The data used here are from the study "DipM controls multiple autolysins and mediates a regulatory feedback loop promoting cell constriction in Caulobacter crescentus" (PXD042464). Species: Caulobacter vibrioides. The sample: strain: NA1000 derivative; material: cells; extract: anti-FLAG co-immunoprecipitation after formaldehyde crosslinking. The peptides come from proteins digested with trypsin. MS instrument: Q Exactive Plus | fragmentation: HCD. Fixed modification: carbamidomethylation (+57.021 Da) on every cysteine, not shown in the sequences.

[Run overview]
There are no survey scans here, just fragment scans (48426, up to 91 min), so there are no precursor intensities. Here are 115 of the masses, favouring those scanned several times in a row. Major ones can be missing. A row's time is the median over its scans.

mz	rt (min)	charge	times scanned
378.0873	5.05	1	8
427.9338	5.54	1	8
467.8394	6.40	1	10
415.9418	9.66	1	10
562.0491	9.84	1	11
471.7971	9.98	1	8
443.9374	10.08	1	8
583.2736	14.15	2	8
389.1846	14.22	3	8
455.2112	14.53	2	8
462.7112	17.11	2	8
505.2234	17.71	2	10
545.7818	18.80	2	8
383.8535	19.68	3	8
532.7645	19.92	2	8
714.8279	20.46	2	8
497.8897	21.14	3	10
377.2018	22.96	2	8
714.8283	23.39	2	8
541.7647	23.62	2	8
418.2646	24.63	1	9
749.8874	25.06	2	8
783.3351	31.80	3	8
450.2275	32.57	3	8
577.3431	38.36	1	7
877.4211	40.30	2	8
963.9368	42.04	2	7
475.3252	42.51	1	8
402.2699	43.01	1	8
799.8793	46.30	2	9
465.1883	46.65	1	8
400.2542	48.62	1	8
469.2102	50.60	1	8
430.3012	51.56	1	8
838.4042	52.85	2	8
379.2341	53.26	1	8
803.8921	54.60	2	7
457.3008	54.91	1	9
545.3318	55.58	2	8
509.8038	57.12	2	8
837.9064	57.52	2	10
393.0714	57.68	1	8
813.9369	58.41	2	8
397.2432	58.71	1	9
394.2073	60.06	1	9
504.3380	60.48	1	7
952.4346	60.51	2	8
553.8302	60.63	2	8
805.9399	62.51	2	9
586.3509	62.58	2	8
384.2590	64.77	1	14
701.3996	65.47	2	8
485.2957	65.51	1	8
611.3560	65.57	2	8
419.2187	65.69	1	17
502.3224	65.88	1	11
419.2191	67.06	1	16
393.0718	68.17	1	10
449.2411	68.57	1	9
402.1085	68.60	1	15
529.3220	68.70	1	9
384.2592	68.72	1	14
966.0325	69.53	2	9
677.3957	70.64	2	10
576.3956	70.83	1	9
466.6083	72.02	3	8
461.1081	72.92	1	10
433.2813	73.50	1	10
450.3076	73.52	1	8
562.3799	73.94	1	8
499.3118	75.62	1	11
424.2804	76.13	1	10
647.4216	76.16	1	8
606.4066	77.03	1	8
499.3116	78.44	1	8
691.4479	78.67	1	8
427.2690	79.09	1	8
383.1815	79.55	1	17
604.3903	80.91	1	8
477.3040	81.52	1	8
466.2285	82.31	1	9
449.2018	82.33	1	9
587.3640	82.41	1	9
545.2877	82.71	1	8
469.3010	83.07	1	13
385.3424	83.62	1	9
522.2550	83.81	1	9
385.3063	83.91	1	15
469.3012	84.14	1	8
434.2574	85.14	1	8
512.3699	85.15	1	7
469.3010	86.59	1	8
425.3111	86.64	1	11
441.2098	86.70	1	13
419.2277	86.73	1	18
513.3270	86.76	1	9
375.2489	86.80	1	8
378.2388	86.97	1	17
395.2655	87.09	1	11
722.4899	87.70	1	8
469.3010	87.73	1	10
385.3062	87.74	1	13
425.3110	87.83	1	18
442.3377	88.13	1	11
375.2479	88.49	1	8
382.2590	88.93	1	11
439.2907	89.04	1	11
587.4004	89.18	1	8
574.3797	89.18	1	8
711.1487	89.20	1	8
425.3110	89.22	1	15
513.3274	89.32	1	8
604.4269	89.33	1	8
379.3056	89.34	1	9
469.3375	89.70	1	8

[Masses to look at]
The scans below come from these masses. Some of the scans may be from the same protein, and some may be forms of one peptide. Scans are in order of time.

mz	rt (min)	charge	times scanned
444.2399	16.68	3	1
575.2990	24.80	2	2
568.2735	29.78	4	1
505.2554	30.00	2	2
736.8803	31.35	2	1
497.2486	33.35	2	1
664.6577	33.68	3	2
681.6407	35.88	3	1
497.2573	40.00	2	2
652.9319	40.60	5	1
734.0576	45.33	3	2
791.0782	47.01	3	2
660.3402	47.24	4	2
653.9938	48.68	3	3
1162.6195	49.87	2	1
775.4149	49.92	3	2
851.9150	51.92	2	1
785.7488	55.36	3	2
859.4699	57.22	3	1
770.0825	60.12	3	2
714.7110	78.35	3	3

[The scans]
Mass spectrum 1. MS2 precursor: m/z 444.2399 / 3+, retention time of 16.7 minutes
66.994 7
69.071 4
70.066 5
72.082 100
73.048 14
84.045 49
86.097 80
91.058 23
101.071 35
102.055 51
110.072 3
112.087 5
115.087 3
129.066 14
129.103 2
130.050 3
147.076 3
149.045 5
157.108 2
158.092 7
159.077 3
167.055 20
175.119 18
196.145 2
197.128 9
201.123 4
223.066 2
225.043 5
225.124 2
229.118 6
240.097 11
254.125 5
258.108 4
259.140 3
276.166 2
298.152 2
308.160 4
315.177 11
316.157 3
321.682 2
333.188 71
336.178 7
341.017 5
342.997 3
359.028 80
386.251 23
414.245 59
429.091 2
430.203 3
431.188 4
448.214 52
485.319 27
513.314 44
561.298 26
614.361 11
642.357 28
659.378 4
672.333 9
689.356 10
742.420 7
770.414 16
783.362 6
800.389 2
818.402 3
Matched peaks: y1 175.119, y2 276.166, y3 333.188, y4 448.214, y5 561.298, y6 689.356, y7 818.402, b3 315.177, b3²⁺ 158.092, b4 414.245, b5 513.314, b6 642.357, b6²⁺ 321.682, b7 770.414, y1-H2O 157.108, y2-NH3 259.140, y4-H2O 430.203, y4-NH3 431.188, y6-NH3 672.333, y6-H2O²⁺ 336.178, y7-H2O 800.389, b3-NH3 298.152, a4 386.251, a5 485.319, a6 614.361, a7 742.420, int(TG) 159.077, int(VE-CO) 201.123, int(VE) 229.118, int(EQ-H2O) 240.097, int(EQ) 258.108, Imm-V 72.082, Imm-E-H2O 84.045, Imm-L/I 86.097, Imm-Q 101.071, Imm-E 102.055, Imm-R-NH3 112.087
Assignment: RTGVVEQIDGTR (confidence 99%)
Protein: DNA-directed RNA polymerase subunit beta (rpoB, B8GZW7)

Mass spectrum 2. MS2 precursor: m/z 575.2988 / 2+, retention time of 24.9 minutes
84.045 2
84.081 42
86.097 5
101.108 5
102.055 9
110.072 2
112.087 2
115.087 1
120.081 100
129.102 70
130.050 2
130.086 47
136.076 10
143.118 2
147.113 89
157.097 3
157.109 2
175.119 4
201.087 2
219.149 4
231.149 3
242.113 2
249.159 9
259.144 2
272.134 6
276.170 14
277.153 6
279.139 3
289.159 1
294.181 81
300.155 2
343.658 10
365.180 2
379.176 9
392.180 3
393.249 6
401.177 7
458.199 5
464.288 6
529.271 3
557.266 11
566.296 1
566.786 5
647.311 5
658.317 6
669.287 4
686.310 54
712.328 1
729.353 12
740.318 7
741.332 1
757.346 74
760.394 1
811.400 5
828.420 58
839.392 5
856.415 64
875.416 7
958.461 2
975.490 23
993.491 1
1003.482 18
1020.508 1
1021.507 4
Matched peaks: y1 147.113, y2 294.181, y3 393.249, y4 464.288, y9 993.491, b2 272.134, b3 401.177, b4 458.199, b5 557.266, b5²⁺ 279.139, b6 686.310, b6²⁺ 343.658, b7 757.346, b7²⁺ 379.176, b8 856.415, b9 1003.482, y1-H2O 129.102, y1-NH3 130.086, y2-H2O 276.170, y2-NH3 277.153, b6-NH3 669.287, b7-NH3 740.318, b8-NH3 839.392, a5 529.271, a6 658.317, a7 729.353, a8 828.420, a9 975.490, p-H2O²⁺ 566.296, p-NH3²⁺ 566.786, int(GV) 157.097, int(EA) 201.087, int(VEA) 300.155, Imm-E-H2O 84.045, Imm-K-NH3 84.081, Imm-K 101.108, Imm-E 102.055, Imm-R-NH3 112.087, Imm-F 120.081
Assignment: RDEGVEAVFK (confidence 99%)
Protein: DNA-directed RNA polymerase subunit beta (rpoB, B8GZW7)
Likely interfering peptide: YIDIAASEGGR (2+), giving y1 175.119, y3 289.159, b3 392.180, y7 647.311, y8 760.394, y9 875.416

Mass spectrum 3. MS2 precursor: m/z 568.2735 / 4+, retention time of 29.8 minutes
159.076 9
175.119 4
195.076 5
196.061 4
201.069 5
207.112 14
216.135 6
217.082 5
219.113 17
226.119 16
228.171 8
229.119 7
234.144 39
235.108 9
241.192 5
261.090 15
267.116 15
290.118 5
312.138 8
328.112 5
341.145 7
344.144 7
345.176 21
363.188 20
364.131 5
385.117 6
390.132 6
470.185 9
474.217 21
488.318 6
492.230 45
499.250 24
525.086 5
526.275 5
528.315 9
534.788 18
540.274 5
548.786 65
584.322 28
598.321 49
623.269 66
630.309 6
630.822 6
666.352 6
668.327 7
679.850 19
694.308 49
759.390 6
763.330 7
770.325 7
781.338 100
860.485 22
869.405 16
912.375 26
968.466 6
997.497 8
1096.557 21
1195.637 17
Matched peaks: y2 234.144, y3 363.188, y4 492.230, y5 623.269, y5²⁺ 312.138, y6 694.308, y7 781.338, y8 912.375, b2 228.171, b5 528.315, b9 997.497, b9²⁺ 499.250, b10 1096.557, b10²⁺ 548.786, b11 1195.637, b11²⁺ 598.321, b12²⁺ 679.850, y2-H2O 216.135, y3-H2O 345.176, y4-H2O 474.217, y7-H2O 763.330, b10-NH3²⁺ 540.274, int(SA) 159.076, int(ES) 217.082, int(PQ) 226.119, int(EV) 229.119, int(ME) 261.090, int(MSA) 290.118, int(PQD) 341.145, int(DEV) 344.144, int(MEE) 390.132, int(PQDE) 470.185, int(PQDEVV) 668.327
Assignment: VKDGKPQDEVVYMSAMEESK (confidence 99%)
Protein: DNA-directed RNA polymerase subunit beta (rpoB, B8GZW7)

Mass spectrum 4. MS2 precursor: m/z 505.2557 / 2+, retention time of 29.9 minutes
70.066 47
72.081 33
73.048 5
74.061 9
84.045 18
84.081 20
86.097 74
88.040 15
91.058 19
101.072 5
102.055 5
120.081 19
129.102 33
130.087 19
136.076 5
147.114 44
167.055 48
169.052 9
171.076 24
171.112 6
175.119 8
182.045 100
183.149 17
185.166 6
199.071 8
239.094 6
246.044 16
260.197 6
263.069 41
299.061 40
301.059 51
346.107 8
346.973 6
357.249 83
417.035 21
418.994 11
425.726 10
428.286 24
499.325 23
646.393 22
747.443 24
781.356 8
Matched peaks: y1 147.114, y2 260.197, y3 357.249, y4 428.286, y5 499.325, y6 646.393, y7 747.443, b2 263.069, y1-H2O 129.102, y1-NH3 130.087, b2-CH4SO 199.071, b3-H2O 346.107, a1 88.040, Imm-P 70.066, Imm-T 74.061, Imm-K-NH3 84.081, Imm-L/I 86.097, Imm-F 120.081
Assignment: DM(ox)TFAAPLK (confidence 99%)
Protein: DNA-directed RNA polymerase subunit beta (rpoB, B8GZW7)

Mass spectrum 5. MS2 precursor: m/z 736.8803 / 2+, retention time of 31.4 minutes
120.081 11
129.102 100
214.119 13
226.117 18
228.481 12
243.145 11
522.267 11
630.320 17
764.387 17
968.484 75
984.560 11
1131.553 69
Matched peaks: y4 522.267, y6 764.387, y8 968.484, y9 1131.553, y10²⁺ 630.320, b2 214.119, int(NK) 243.145, Imm-F 120.081
Assignment: VNKYGFIESPYR (confidence 90%)
Protein: DNA-directed RNA polymerase subunit beta (rpoB, B8GZW7)

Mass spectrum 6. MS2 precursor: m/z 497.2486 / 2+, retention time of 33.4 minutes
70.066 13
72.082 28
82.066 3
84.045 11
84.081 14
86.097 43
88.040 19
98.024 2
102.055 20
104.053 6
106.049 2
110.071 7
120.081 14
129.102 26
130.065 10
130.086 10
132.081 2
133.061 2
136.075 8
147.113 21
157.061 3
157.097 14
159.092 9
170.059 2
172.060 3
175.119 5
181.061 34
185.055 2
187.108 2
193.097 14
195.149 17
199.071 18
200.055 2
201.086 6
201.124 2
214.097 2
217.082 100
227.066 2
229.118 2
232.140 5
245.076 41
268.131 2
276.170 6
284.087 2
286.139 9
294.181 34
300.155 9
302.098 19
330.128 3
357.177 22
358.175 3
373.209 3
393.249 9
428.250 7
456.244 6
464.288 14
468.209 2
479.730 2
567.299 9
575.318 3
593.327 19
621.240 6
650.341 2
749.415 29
Relative to scan 2, the neutral mass is about 156.10 Da lighter. Shared peaks include scan 2's y1, y2, y3 and y4. Shifted by that mass: that scan's b3 to 245.076 (b2 here), b4 to 302.098 (b3 here).
Matched peaks: y1 147.113, y2 294.181, y3 393.249, y4 464.288, y5 593.327, y7 749.415, b2 245.076, b3 302.098, y1-H2O 129.102, y1-NH3 130.086, y2-H2O 276.170, y5-H2O 575.318, b2-H2O 227.066, b3-H2O 284.087, a1 88.040, a2 217.082, int(GV) 157.097, int(EA) 201.086, int(VE-CO) 201.124, int(VE) 229.118, int(EGV-H2O) 268.131, int(EGV) 286.139, int(VEA) 300.155, int(GVEA) 357.177, Imm-V 72.082, Imm-E-H2O 84.045, Imm-K-NH3 84.081, Imm-E 102.055, Imm-F 120.081
Assignment: DEGVEAVFK (confidence 99%)
Protein: DNA-directed RNA polymerase subunit beta (rpoB, B8GZW7)

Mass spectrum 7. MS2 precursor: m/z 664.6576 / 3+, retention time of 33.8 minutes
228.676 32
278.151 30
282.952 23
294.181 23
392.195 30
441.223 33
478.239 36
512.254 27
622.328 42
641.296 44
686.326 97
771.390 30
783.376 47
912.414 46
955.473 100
Matched peaks: y2 294.181, y4 512.254, y5 641.296, y8 912.414, b6 686.326, b7 783.376, b7²⁺ 392.195, b6-CH4SO 622.328
Assignment: VM(ox)RPGEPPTVEAAEAM(ox)FK (confidence 90%)
Protein: DNA-directed RNA polymerase subunit beta (rpoB, B8GZW7)

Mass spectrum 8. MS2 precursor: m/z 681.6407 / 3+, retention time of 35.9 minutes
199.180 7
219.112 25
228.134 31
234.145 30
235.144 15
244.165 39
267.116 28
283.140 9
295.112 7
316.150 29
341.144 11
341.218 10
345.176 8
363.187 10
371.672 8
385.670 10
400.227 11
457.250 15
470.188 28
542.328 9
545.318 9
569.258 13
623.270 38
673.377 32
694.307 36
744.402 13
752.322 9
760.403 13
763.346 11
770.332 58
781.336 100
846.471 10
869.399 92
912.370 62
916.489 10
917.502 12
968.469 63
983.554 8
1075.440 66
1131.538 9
Relative to scan 3, this peptide measures about 227.16 Da lighter. The peaks in common include scan 3's y2, y3, y5, y6, y7 and y8. Moved by the same mass, divided by the ion's charge: that scan's b9 to 770.332 (b7 here), b9²⁺ to 385.670 (b7²⁺ here), b10 to 869.399 (b8 here), b11 to 968.469 (b9 here).
Matched peaks: y2 234.145, y3 363.187, y5 623.270, y6 694.307, y7 781.336, y8 912.370, y9 1075.440, b7 770.332, b7²⁺ 385.670, b8 869.399, b9 968.469, b10 1131.538, y3-H2O 345.176, b3-H2O 283.140, b7-H2O 752.322, int(YM-CO) 267.116, int(YM) 295.112, int(PQD) 341.144, int(PQDE) 470.188, int(PQDEV) 569.258
Assignment: DGKPQDEVVYMSAMEESK (confidence 99%)
Protein: DNA-directed RNA polymerase subunit beta (rpoB, B8GZW7)

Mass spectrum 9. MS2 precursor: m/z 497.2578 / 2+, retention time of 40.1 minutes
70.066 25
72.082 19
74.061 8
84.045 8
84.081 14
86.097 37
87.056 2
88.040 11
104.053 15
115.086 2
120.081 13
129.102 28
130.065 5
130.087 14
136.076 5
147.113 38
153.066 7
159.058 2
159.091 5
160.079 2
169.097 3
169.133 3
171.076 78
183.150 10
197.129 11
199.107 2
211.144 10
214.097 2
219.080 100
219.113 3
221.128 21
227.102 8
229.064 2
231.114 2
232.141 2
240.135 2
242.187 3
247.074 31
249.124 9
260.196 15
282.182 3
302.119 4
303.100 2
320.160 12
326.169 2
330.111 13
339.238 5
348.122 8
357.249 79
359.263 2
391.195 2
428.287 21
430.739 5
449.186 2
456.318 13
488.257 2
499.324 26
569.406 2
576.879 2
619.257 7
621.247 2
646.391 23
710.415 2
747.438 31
Against scan 4, the neutral mass is about 16.00 Da lighter. Shared peaks include scan 4's y1, y2, y3, y4, y5, y6 and y7. Shifted by that mass: that scan's b2 to 247.074.
Matched peaks: y1 147.113, y2 260.196, y3 357.249, y4 428.287, y5 499.324, y6 646.391, y7 747.438, b2 247.074, b3 348.122, y1-H2O 129.102, y1-NH3 130.087, y2-H2O 242.187, y3-H2O 339.238, y8-H2O²⁺ 430.739, b2-H2O 229.064, b3-H2O 330.111, b6-H2O 619.257, a1 88.040, a2 219.080, p-H2O²⁺ 488.257, int(AP) 169.097, int(PL-CO) 183.150, int(PL) 211.144, int(FA) 219.113, int(TF-CO) 221.128, int(TF-H2O) 231.114, int(AAP) 240.135, int(TF) 249.124, int(APL) 282.182, int(TFA) 320.160, int(TFAA) 391.195, Imm-P 70.066, Imm-T 74.061, Imm-K-NH3 84.081, Imm-L/I 86.097, Imm-M 104.053, Imm-F 120.081
Assignment: DMTFAAPLK (confidence 99%)
Protein: DNA-directed RNA polymerase subunit beta (rpoB, B8GZW7)

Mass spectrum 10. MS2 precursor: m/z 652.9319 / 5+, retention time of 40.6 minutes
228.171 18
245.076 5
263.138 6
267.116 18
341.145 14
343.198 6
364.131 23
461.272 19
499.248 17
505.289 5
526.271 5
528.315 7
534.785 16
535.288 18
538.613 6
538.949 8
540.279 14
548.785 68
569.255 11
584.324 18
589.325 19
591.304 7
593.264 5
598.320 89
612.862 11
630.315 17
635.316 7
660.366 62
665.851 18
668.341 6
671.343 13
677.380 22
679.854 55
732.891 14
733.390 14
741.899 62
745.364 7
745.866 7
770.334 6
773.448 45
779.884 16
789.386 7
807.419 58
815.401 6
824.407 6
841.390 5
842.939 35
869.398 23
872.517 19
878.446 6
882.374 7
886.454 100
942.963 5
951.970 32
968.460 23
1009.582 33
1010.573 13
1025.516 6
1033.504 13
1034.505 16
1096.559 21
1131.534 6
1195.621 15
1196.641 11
Against scan 3, this peptide measures about 990.56 Da heavier. Recurring here: that scan's b2, b5, b9²⁺, b10, b10²⁺, b11, b11²⁺ and b12²⁺. Moved by the same mass, divided by the ion's charge: scan 3's y5²⁺ to 807.419 (y14²⁺ here).
Matched peaks: y4 461.272, y5 589.325, y6 660.366, y7 773.448, y8 872.517, y9 1009.582, y9²⁺ 505.289, y11²⁺ 612.862, y12²⁺ 677.380, y13²⁺ 741.899, y14²⁺ 807.419, y14³⁺ 538.613, y15²⁺ 842.939, y16²⁺ 886.454, y16³⁺ 591.304, y17²⁺ 951.970, y18²⁺ 1033.504, b2 228.171, b3 343.198, b5 528.315, b9²⁺ 499.248, b10 1096.559, b10²⁺ 548.785, b11 1195.621, b11²⁺ 598.320, b12²⁺ 679.854, b13²⁺ 745.364, b14³⁺ 526.271, b15²⁺ 824.407, y13-H2O²⁺ 732.891, y13-NH3²⁺ 733.390, y17-H2O²⁺ 942.963, b10-NH3²⁺ 540.279, b12-NH3²⁺ 671.343, b14-H2O²⁺ 779.884, b15-H2O²⁺ 815.401, int(DE) 245.076, int(VY) 263.138, int(PQD) 341.145, int(PQDEV) 569.255, y14³⁺ iso1 538.949, b13²⁺ iso1 745.866
Assignment: VKDGKPQDEVVYMSAMEESKHVIAQSNIK (confidence 99%)
Protein: DNA-directed RNA polymerase subunit beta (rpoB, B8GZW7)

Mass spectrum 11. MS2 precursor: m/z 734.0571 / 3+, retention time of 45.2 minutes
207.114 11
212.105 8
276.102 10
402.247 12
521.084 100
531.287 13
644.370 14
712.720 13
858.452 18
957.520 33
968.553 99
Matched peaks: y3 402.247, y4 531.287, y5 644.370, y8 968.553, b8 858.452, b9 957.520, a2 207.114, p-CH4SO³⁺ 712.720, int(PN) 212.105, int(QM(ox)) 276.102
Assignment: SFGRIPEAVQM(ox)PNLIEVQR (confidence 90%)
Protein: DNA-directed RNA polymerase subunit beta (rpoB, B8GZW7)

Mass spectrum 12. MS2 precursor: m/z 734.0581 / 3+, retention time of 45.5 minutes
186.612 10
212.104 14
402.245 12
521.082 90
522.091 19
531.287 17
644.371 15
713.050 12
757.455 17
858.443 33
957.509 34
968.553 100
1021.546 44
The same precursor as scan 11 and at about the same time. Recurring here: scan 11's b8, b9, y3, y4, y5 and y8.
Matched peaks: y3 402.245, y4 531.287, y5 644.371, y6 757.455, y8 968.553, b8 858.443, b9 957.509, int(PN) 212.104
Assignment: SFGRIPEAVQM(ox)PNLIEVQR (confidence 90%)
Protein: DNA-directed RNA polymerase subunit beta (rpoB, B8GZW7)

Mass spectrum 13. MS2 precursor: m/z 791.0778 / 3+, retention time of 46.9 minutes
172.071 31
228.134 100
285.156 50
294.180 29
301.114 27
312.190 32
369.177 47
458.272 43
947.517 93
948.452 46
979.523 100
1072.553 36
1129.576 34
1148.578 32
Matched peaks: y4 458.272, y8 948.452, y10 1148.578, y17²⁺ 979.523, y19²⁺ 1072.553, y20²⁺ 1129.576, b2 228.134, b3 285.156, y17-CH4SO²⁺ 947.517, int(NG) 172.071, int(NGE) 301.114
Assignment: INGEPTLLQKETVDLM(ox)DVSPR (confidence 90%)
Protein: DNA-directed RNA polymerase subunit beta (rpoB, B8GZW7)

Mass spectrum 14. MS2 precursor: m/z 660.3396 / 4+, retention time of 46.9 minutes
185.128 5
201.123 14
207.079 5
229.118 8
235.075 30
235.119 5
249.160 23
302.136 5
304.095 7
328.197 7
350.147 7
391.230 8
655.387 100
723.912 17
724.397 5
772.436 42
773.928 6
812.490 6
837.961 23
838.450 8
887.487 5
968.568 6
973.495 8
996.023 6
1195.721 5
Matched peaks: y7 655.387, y7²⁺ 328.197, y10 968.568, y14²⁺ 723.912, y15²⁺ 772.436, y16²⁺ 837.961, y17²⁺ 887.487, b2 235.075, b3-H2O 304.095, a2 207.079, int(TV) 201.123, int(DI) 229.118, int(PH) 235.119, int(SVD) 302.136, int(PHD) 350.147
Assignment: M(ox)SSVDIDTVMPHDLINAKPAAAAVR (confidence 90%)
Protein: DNA-directed RNA polymerase subunit beta (rpoB, B8GZW7)

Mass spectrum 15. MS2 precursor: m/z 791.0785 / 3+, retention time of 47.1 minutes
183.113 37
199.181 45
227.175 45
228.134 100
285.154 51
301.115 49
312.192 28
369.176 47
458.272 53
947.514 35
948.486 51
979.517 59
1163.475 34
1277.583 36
The same precursor as scan 13 and at about the same time. Shared peaks include that scan's b2, b3, y4 and y17²⁺.
Matched peaks: y4 458.272, y17²⁺ 979.517, b2 228.134, b3 285.154, y17-CH4SO²⁺ 947.514, int(LL-CO) 199.181, int(LL) 227.175, int(NGE) 301.115, int(PTL) 312.192
Assignment: INGEPTLLQKETVDLM(ox)DVSPR (confidence 90%)
Protein: DNA-directed RNA polymerase subunit beta (rpoB, B8GZW7)

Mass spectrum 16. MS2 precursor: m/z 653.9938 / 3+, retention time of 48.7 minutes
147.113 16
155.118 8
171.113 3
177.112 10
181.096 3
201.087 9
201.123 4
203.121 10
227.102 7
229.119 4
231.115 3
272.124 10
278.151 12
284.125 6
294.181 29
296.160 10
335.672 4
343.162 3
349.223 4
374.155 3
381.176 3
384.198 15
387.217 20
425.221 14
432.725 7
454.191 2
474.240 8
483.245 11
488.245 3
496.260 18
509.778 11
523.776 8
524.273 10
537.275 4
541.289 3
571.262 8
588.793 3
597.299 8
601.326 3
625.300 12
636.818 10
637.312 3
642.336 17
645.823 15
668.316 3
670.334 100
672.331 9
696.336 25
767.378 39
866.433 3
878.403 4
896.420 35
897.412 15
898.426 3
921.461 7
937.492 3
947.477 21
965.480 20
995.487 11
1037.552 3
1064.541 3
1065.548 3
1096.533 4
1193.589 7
Matched peaks: y1 147.113, y2 294.181, y3 425.221, y4 496.260, y5 625.300, y6 696.336, y8 896.420, y9 995.487, y10 1096.533, y12²⁺ 645.823, b2 231.115, b3 387.217, b5 541.289, b6 670.334, b6²⁺ 335.672, b7 767.378, b7²⁺ 384.198, b8²⁺ 432.725, b9 965.480, b9²⁺ 483.245, b10 1064.541, b11 1193.589, b11²⁺ 597.299, y8-H2O 878.403, y12-H2O²⁺ 636.818, y12-NH3²⁺ 637.312, b5-NH3 524.273, b9-H2O 947.477, b9-H2O²⁺ 474.240, b10-H2O²⁺ 523.776, b11-NH3²⁺ 588.793, b17-H2O²⁺ 898.426, a2 203.121, a6 642.336, a9 937.492, int(EA) 201.087, int(TV) 201.123, int(EP) 227.102, int(VE) 229.119, int(EAA) 272.124, int(PPT-H2O) 278.151, int(PGE) 284.125, int(PPT) 296.160, int(AAEA) 343.162, int(PGEP) 381.176, b10 iso1 1065.548
Assignment: VMRPGEPPTVEAAEAMFK (confidence 99%)
Protein: DNA-directed RNA polymerase subunit beta (rpoB, B8GZW7)

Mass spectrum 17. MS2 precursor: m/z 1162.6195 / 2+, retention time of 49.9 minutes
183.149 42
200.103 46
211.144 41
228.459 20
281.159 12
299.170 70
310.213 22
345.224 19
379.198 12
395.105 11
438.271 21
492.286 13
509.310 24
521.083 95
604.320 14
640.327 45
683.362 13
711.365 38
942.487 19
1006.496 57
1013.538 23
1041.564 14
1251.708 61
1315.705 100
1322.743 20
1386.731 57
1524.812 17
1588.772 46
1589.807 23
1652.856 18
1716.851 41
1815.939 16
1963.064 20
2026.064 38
Matched peaks: y3 345.224, y10 1006.496, y13 1315.705, y14 1386.731, y16 1588.772, y17 1716.851, y18 1815.939, y20 2026.064, y20²⁺ 1013.538, b2 200.103, b3 299.170, b5 509.310, y11-CH4SO 1041.564, y13-CH4SO 1251.708, y14-CH4SO 1322.743, y17-CH4SO 1652.856, b3-H2O 281.159, b4-NH3 379.198, b5-NH3 492.286, int(PL-CO) 183.149, int(PL) 211.144, int(VPL) 310.213, int(PLVQ) 438.271, int(PLVQSD) 640.327
Assignment: QAVPLVQSDAPLVGTGM(ox)EAVVAR (confidence 90%)
Protein: DNA-directed RNA polymerase subunit beta (rpoB, B8GZW7)

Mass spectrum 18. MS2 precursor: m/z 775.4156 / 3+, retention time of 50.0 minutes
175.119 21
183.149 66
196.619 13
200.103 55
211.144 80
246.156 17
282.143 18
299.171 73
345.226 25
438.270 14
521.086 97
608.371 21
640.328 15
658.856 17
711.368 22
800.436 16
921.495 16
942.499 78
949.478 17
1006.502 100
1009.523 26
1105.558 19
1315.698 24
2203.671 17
Same neutral mass as scan 17, at another charge and at about the same time. Shared peaks include that scan's b2, b3, y3, y10 and y13.
Matched peaks: y1 175.119, y2 246.156, y3 345.226, y9 949.478, y10 1006.502, y11 1105.558, y13 1315.698, b2 200.103, b3 299.171, b6 608.371, b10 1009.523, y10-CH4SO 942.499, b3-NH3 282.143, int(PL-CO) 183.149, int(PL) 211.144, int(PLVQ) 438.270, int(PLVQSD) 640.328
Assignment: QAVPLVQSDAPLVGTGM(ox)EAVVAR (confidence 90%)
Protein: DNA-directed RNA polymerase subunit beta (rpoB, B8GZW7)

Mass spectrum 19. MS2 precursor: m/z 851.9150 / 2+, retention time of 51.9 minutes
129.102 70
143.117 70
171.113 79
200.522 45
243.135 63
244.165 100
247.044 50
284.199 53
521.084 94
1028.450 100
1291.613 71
Matched peaks: y2 244.165, y8 1028.450, b2 171.113, b3 284.199, y1-H2O 129.102, a2 143.117, int(LE) 243.135
Assignment: AVLEYVSYEFEEPK (confidence 90%)
Protein: DNA-directed RNA polymerase subunit beta (rpoB, B8GZW7)

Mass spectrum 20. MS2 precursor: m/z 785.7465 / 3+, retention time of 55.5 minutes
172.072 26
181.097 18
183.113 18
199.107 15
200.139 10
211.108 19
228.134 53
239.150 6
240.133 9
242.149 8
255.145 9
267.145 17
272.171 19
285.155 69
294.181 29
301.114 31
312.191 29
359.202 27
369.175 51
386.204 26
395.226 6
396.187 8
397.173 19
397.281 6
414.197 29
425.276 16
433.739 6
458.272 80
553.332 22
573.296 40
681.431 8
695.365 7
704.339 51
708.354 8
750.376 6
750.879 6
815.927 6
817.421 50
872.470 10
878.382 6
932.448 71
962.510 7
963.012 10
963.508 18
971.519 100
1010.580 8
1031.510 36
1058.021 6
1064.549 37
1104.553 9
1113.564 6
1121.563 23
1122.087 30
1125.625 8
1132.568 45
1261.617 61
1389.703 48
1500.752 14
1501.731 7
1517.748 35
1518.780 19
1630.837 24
Compared with scan 13, the neutral mass is about 15.99 Da lighter. Shared peaks include that scan's b2, b3 and y4. Moved by the same mass, divided by the ion's charge: scan 13's y8 to 932.448, y10 to 1132.568, y17²⁺ to 971.519, y19²⁺ to 1064.549, y20²⁺ to 1121.563.
Matched peaks: y2 272.171, y3 359.202, y4 458.272, y5 573.296, y6 704.339, y7 817.421, y8 932.448, y9 1031.510, y10 1132.568, y11 1261.617, y12 1389.703, y13 1517.748, y14 1630.837, y14²⁺ 815.927, y15²⁺ 872.470, y17²⁺ 971.519, y19²⁺ 1064.549, y20²⁺ 1121.563, b2 228.134, b3 285.155, b4 414.197, y2-NH3 255.145, y13-NH3 1500.752, y13-H2O²⁺ 750.376, y13-NH3²⁺ 750.879, y17-H2O²⁺ 962.510, y17-NH3²⁺ 963.012, b2-NH3 211.108, b3-H2O 267.145, b4-H2O 396.187, b4-NH3 397.173, b7-NH3 708.354, a2 200.139, a4 386.204, int(NG) 172.072, int(PT-H2O) 181.097, int(PT) 199.107, int(LQ) 242.149, int(PTL-H2O) 294.181, int(NGE) 301.114, int(PTL) 312.191, int(PTLL) 425.276, int(PTLLQ) 553.332, int(PTLLQK) 681.431, y17-NH3²⁺ iso1 963.508
Assignment: INGEPTLLQKETVDLMDVSPR (confidence 99%)
Protein: DNA-directed RNA polymerase subunit beta (rpoB, B8GZW7)

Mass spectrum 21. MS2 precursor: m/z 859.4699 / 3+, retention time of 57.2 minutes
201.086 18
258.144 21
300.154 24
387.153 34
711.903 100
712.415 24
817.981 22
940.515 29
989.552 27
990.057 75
Matched peaks: y13²⁺ 711.903, y15²⁺ 817.981, y18²⁺ 989.552, b3 300.154, y2-NH3 258.144, int(AE) 201.086, int(AEGE) 387.153
Assignment: VAEGEIVEDLVPGRINGEPTLLQK (confidence 60%)
Protein: DNA-directed RNA polymerase subunit beta (rpoB, B8GZW7), if the peptide is right

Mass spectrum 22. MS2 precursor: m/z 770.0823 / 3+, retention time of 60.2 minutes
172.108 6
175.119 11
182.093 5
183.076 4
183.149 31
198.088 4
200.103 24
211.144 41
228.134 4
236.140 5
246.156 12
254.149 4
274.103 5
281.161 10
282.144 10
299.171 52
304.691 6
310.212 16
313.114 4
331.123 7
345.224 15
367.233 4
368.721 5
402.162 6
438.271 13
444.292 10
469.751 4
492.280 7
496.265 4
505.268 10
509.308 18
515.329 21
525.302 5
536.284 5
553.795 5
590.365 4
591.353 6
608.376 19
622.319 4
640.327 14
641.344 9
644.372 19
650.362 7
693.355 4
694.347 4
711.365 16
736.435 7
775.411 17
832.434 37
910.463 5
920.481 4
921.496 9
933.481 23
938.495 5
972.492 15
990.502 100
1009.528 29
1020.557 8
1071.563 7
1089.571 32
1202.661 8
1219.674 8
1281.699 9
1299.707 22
Against scan 17, the neutral mass is about 16.00 Da lighter. Recurring here: scan 17's b2, b3, b5 and y3. Moved by the same mass: that scan's y10 to 990.502, y13 to 1299.707.
Matched peaks: y1 175.119, y2 246.156, y3 345.224, y4 444.292, y5 515.329, y6 644.372, y7 775.411, y8 832.434, y9 933.481, y10 990.502, y11 1089.571, y12 1202.661, y13 1299.707, y13²⁺ 650.362, b2 200.103, b3 299.171, b5 509.308, b6 608.376, b7 736.435, b9 938.495, b10 1009.528, b12 1219.674, y10-H2O 972.492, y11-H2O 1071.563, y11-H2O²⁺ 536.284, y13-H2O 1281.699, b2-H2O 182.093, b2-NH3 183.076, b3-H2O 281.161, b3-NH3 282.144, b5-NH3 492.280, b6-H2O 590.365, b6-NH3 591.353, b9-H2O 920.481, a2 172.108, int(PL-CO) 183.149, int(PL) 211.144, int(VQ) 228.134, int(SDA) 274.103, int(VPL) 310.212, int(QSD-H2O) 313.114, int(QSD) 331.123, int(PLVG) 367.233, int(QSDA) 402.162, int(PLVQ) 438.271, int(PLVQS) 525.302, int(PLVQSD) 640.327
Assignment: QAVPLVQSDAPLVGTGMEAVVAR (confidence 99%)
Protein: DNA-directed RNA polymerase subunit beta (rpoB, B8GZW7)

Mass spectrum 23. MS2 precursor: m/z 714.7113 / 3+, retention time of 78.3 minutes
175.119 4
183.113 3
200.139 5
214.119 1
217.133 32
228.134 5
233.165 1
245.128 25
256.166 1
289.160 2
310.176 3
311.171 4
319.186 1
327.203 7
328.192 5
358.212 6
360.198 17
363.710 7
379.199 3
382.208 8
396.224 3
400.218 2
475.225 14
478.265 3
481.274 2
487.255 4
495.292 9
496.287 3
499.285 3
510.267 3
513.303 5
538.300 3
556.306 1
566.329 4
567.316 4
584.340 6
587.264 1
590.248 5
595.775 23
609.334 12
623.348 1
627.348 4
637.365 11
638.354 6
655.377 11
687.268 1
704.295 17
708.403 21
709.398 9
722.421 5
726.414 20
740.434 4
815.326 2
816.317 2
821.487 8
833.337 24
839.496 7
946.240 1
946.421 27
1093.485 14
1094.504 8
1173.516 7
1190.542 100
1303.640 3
Matched peaks: y1 175.119, y2 289.160, y3 360.198, y4 475.225, y5 590.248, y6 704.295, y7 833.337, y8 946.421, y9 1093.485, y10 1190.542, y10²⁺ 595.775, b2 228.134, b3 327.203, b5 513.303, b6 584.340, b7 655.377, b8 726.414, b9 839.496, y6-NH3 687.268, y7-H2O 815.326, y7-NH3 816.317, y10-NH3 1173.516, y10-NH3²⁺ 587.264, b3-NH3 310.176, b4-H2O 396.224, b5-H2O 495.292, b6-H2O 566.329, b6-NH3 567.316, b7-H2O 637.365, b7-NH3 638.354, b8-H2O 708.403, b9-H2O 821.487, a2 200.139, int(AAA) 214.119, int(PF-CO) 217.133, int(PF) 245.128, int(AAL) 256.166, int(IPF) 358.212, int(PFLE) 487.255
Assignment: QVVSVAAALIPFLENDDANR (confidence 99%)
Protein: DNA-directed RNA polymerase subunit beta (rpoB, B8GZW7)

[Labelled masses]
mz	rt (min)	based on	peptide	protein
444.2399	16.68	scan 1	RTGVVEQIDGTR	rpoB
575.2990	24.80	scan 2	RDEGVEAVFK	rpoB
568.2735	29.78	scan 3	VKDGKPQDEVVYMSAMEESK	rpoB
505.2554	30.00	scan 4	DM(ox)TFAAPLK	rpoB
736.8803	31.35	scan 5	VNKYGFIESPYR	rpoB
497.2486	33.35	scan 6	DEGVEAVFK	rpoB
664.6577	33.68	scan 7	VM(ox)RPGEPPTVEAAEAM(ox)FK	rpoB
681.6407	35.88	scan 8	DGKPQDEVVYMSAMEESK	rpoB
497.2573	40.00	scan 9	DMTFAAPLK	rpoB
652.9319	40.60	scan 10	VKDGKPQDEVVYMSAMEESKHVIAQSNIK	rpoB
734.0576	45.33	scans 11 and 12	SFGRIPEAVQM(ox)PNLIEVQR	rpoB
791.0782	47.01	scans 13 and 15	INGEPTLLQKETVDLM(ox)DVSPR	rpoB
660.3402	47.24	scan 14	M(ox)SSVDIDTVMPHDLINAKPAAAAVR	rpoB
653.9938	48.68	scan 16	VMRPGEPPTVEAAEAMFK	rpoB
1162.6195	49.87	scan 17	QAVPLVQSDAPLVGTGM(ox)EAVVAR	rpoB
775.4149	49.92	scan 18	QAVPLVQSDAPLVGTGM(ox)EAVVAR	rpoB
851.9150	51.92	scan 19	AVLEYVSYEFEEPK	rpoB
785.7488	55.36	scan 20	INGEPTLLQKETVDLMDVSPR	rpoB
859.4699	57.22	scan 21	VAEGEIVEDLVPGRINGEPTLLQK (uncertain)	rpoB, if the peptide is right
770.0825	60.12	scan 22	QAVPLVQSDAPLVGTGMEAVVAR	rpoB
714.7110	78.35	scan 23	QVVSVAAALIPFLENDDANR	rpoB

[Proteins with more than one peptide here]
- Scans 1, 2, 3, 4, 5, 6, 7, 8, 9, 10, 11, 12, 13, 14, 15, 16, 17, 18, 19, 20, 22 and 23: 15 peptides of DNA-directed RNA polymerase subunit beta (rpoB, B8GZW7). These scans cover residues 14-32, 49-58, 70-83, 93-101, 377-394, 487-511, 589-600, 602-630, 645-685, 695-717 and 727-738 of its 1356 residues. Scan 21 may belong here too.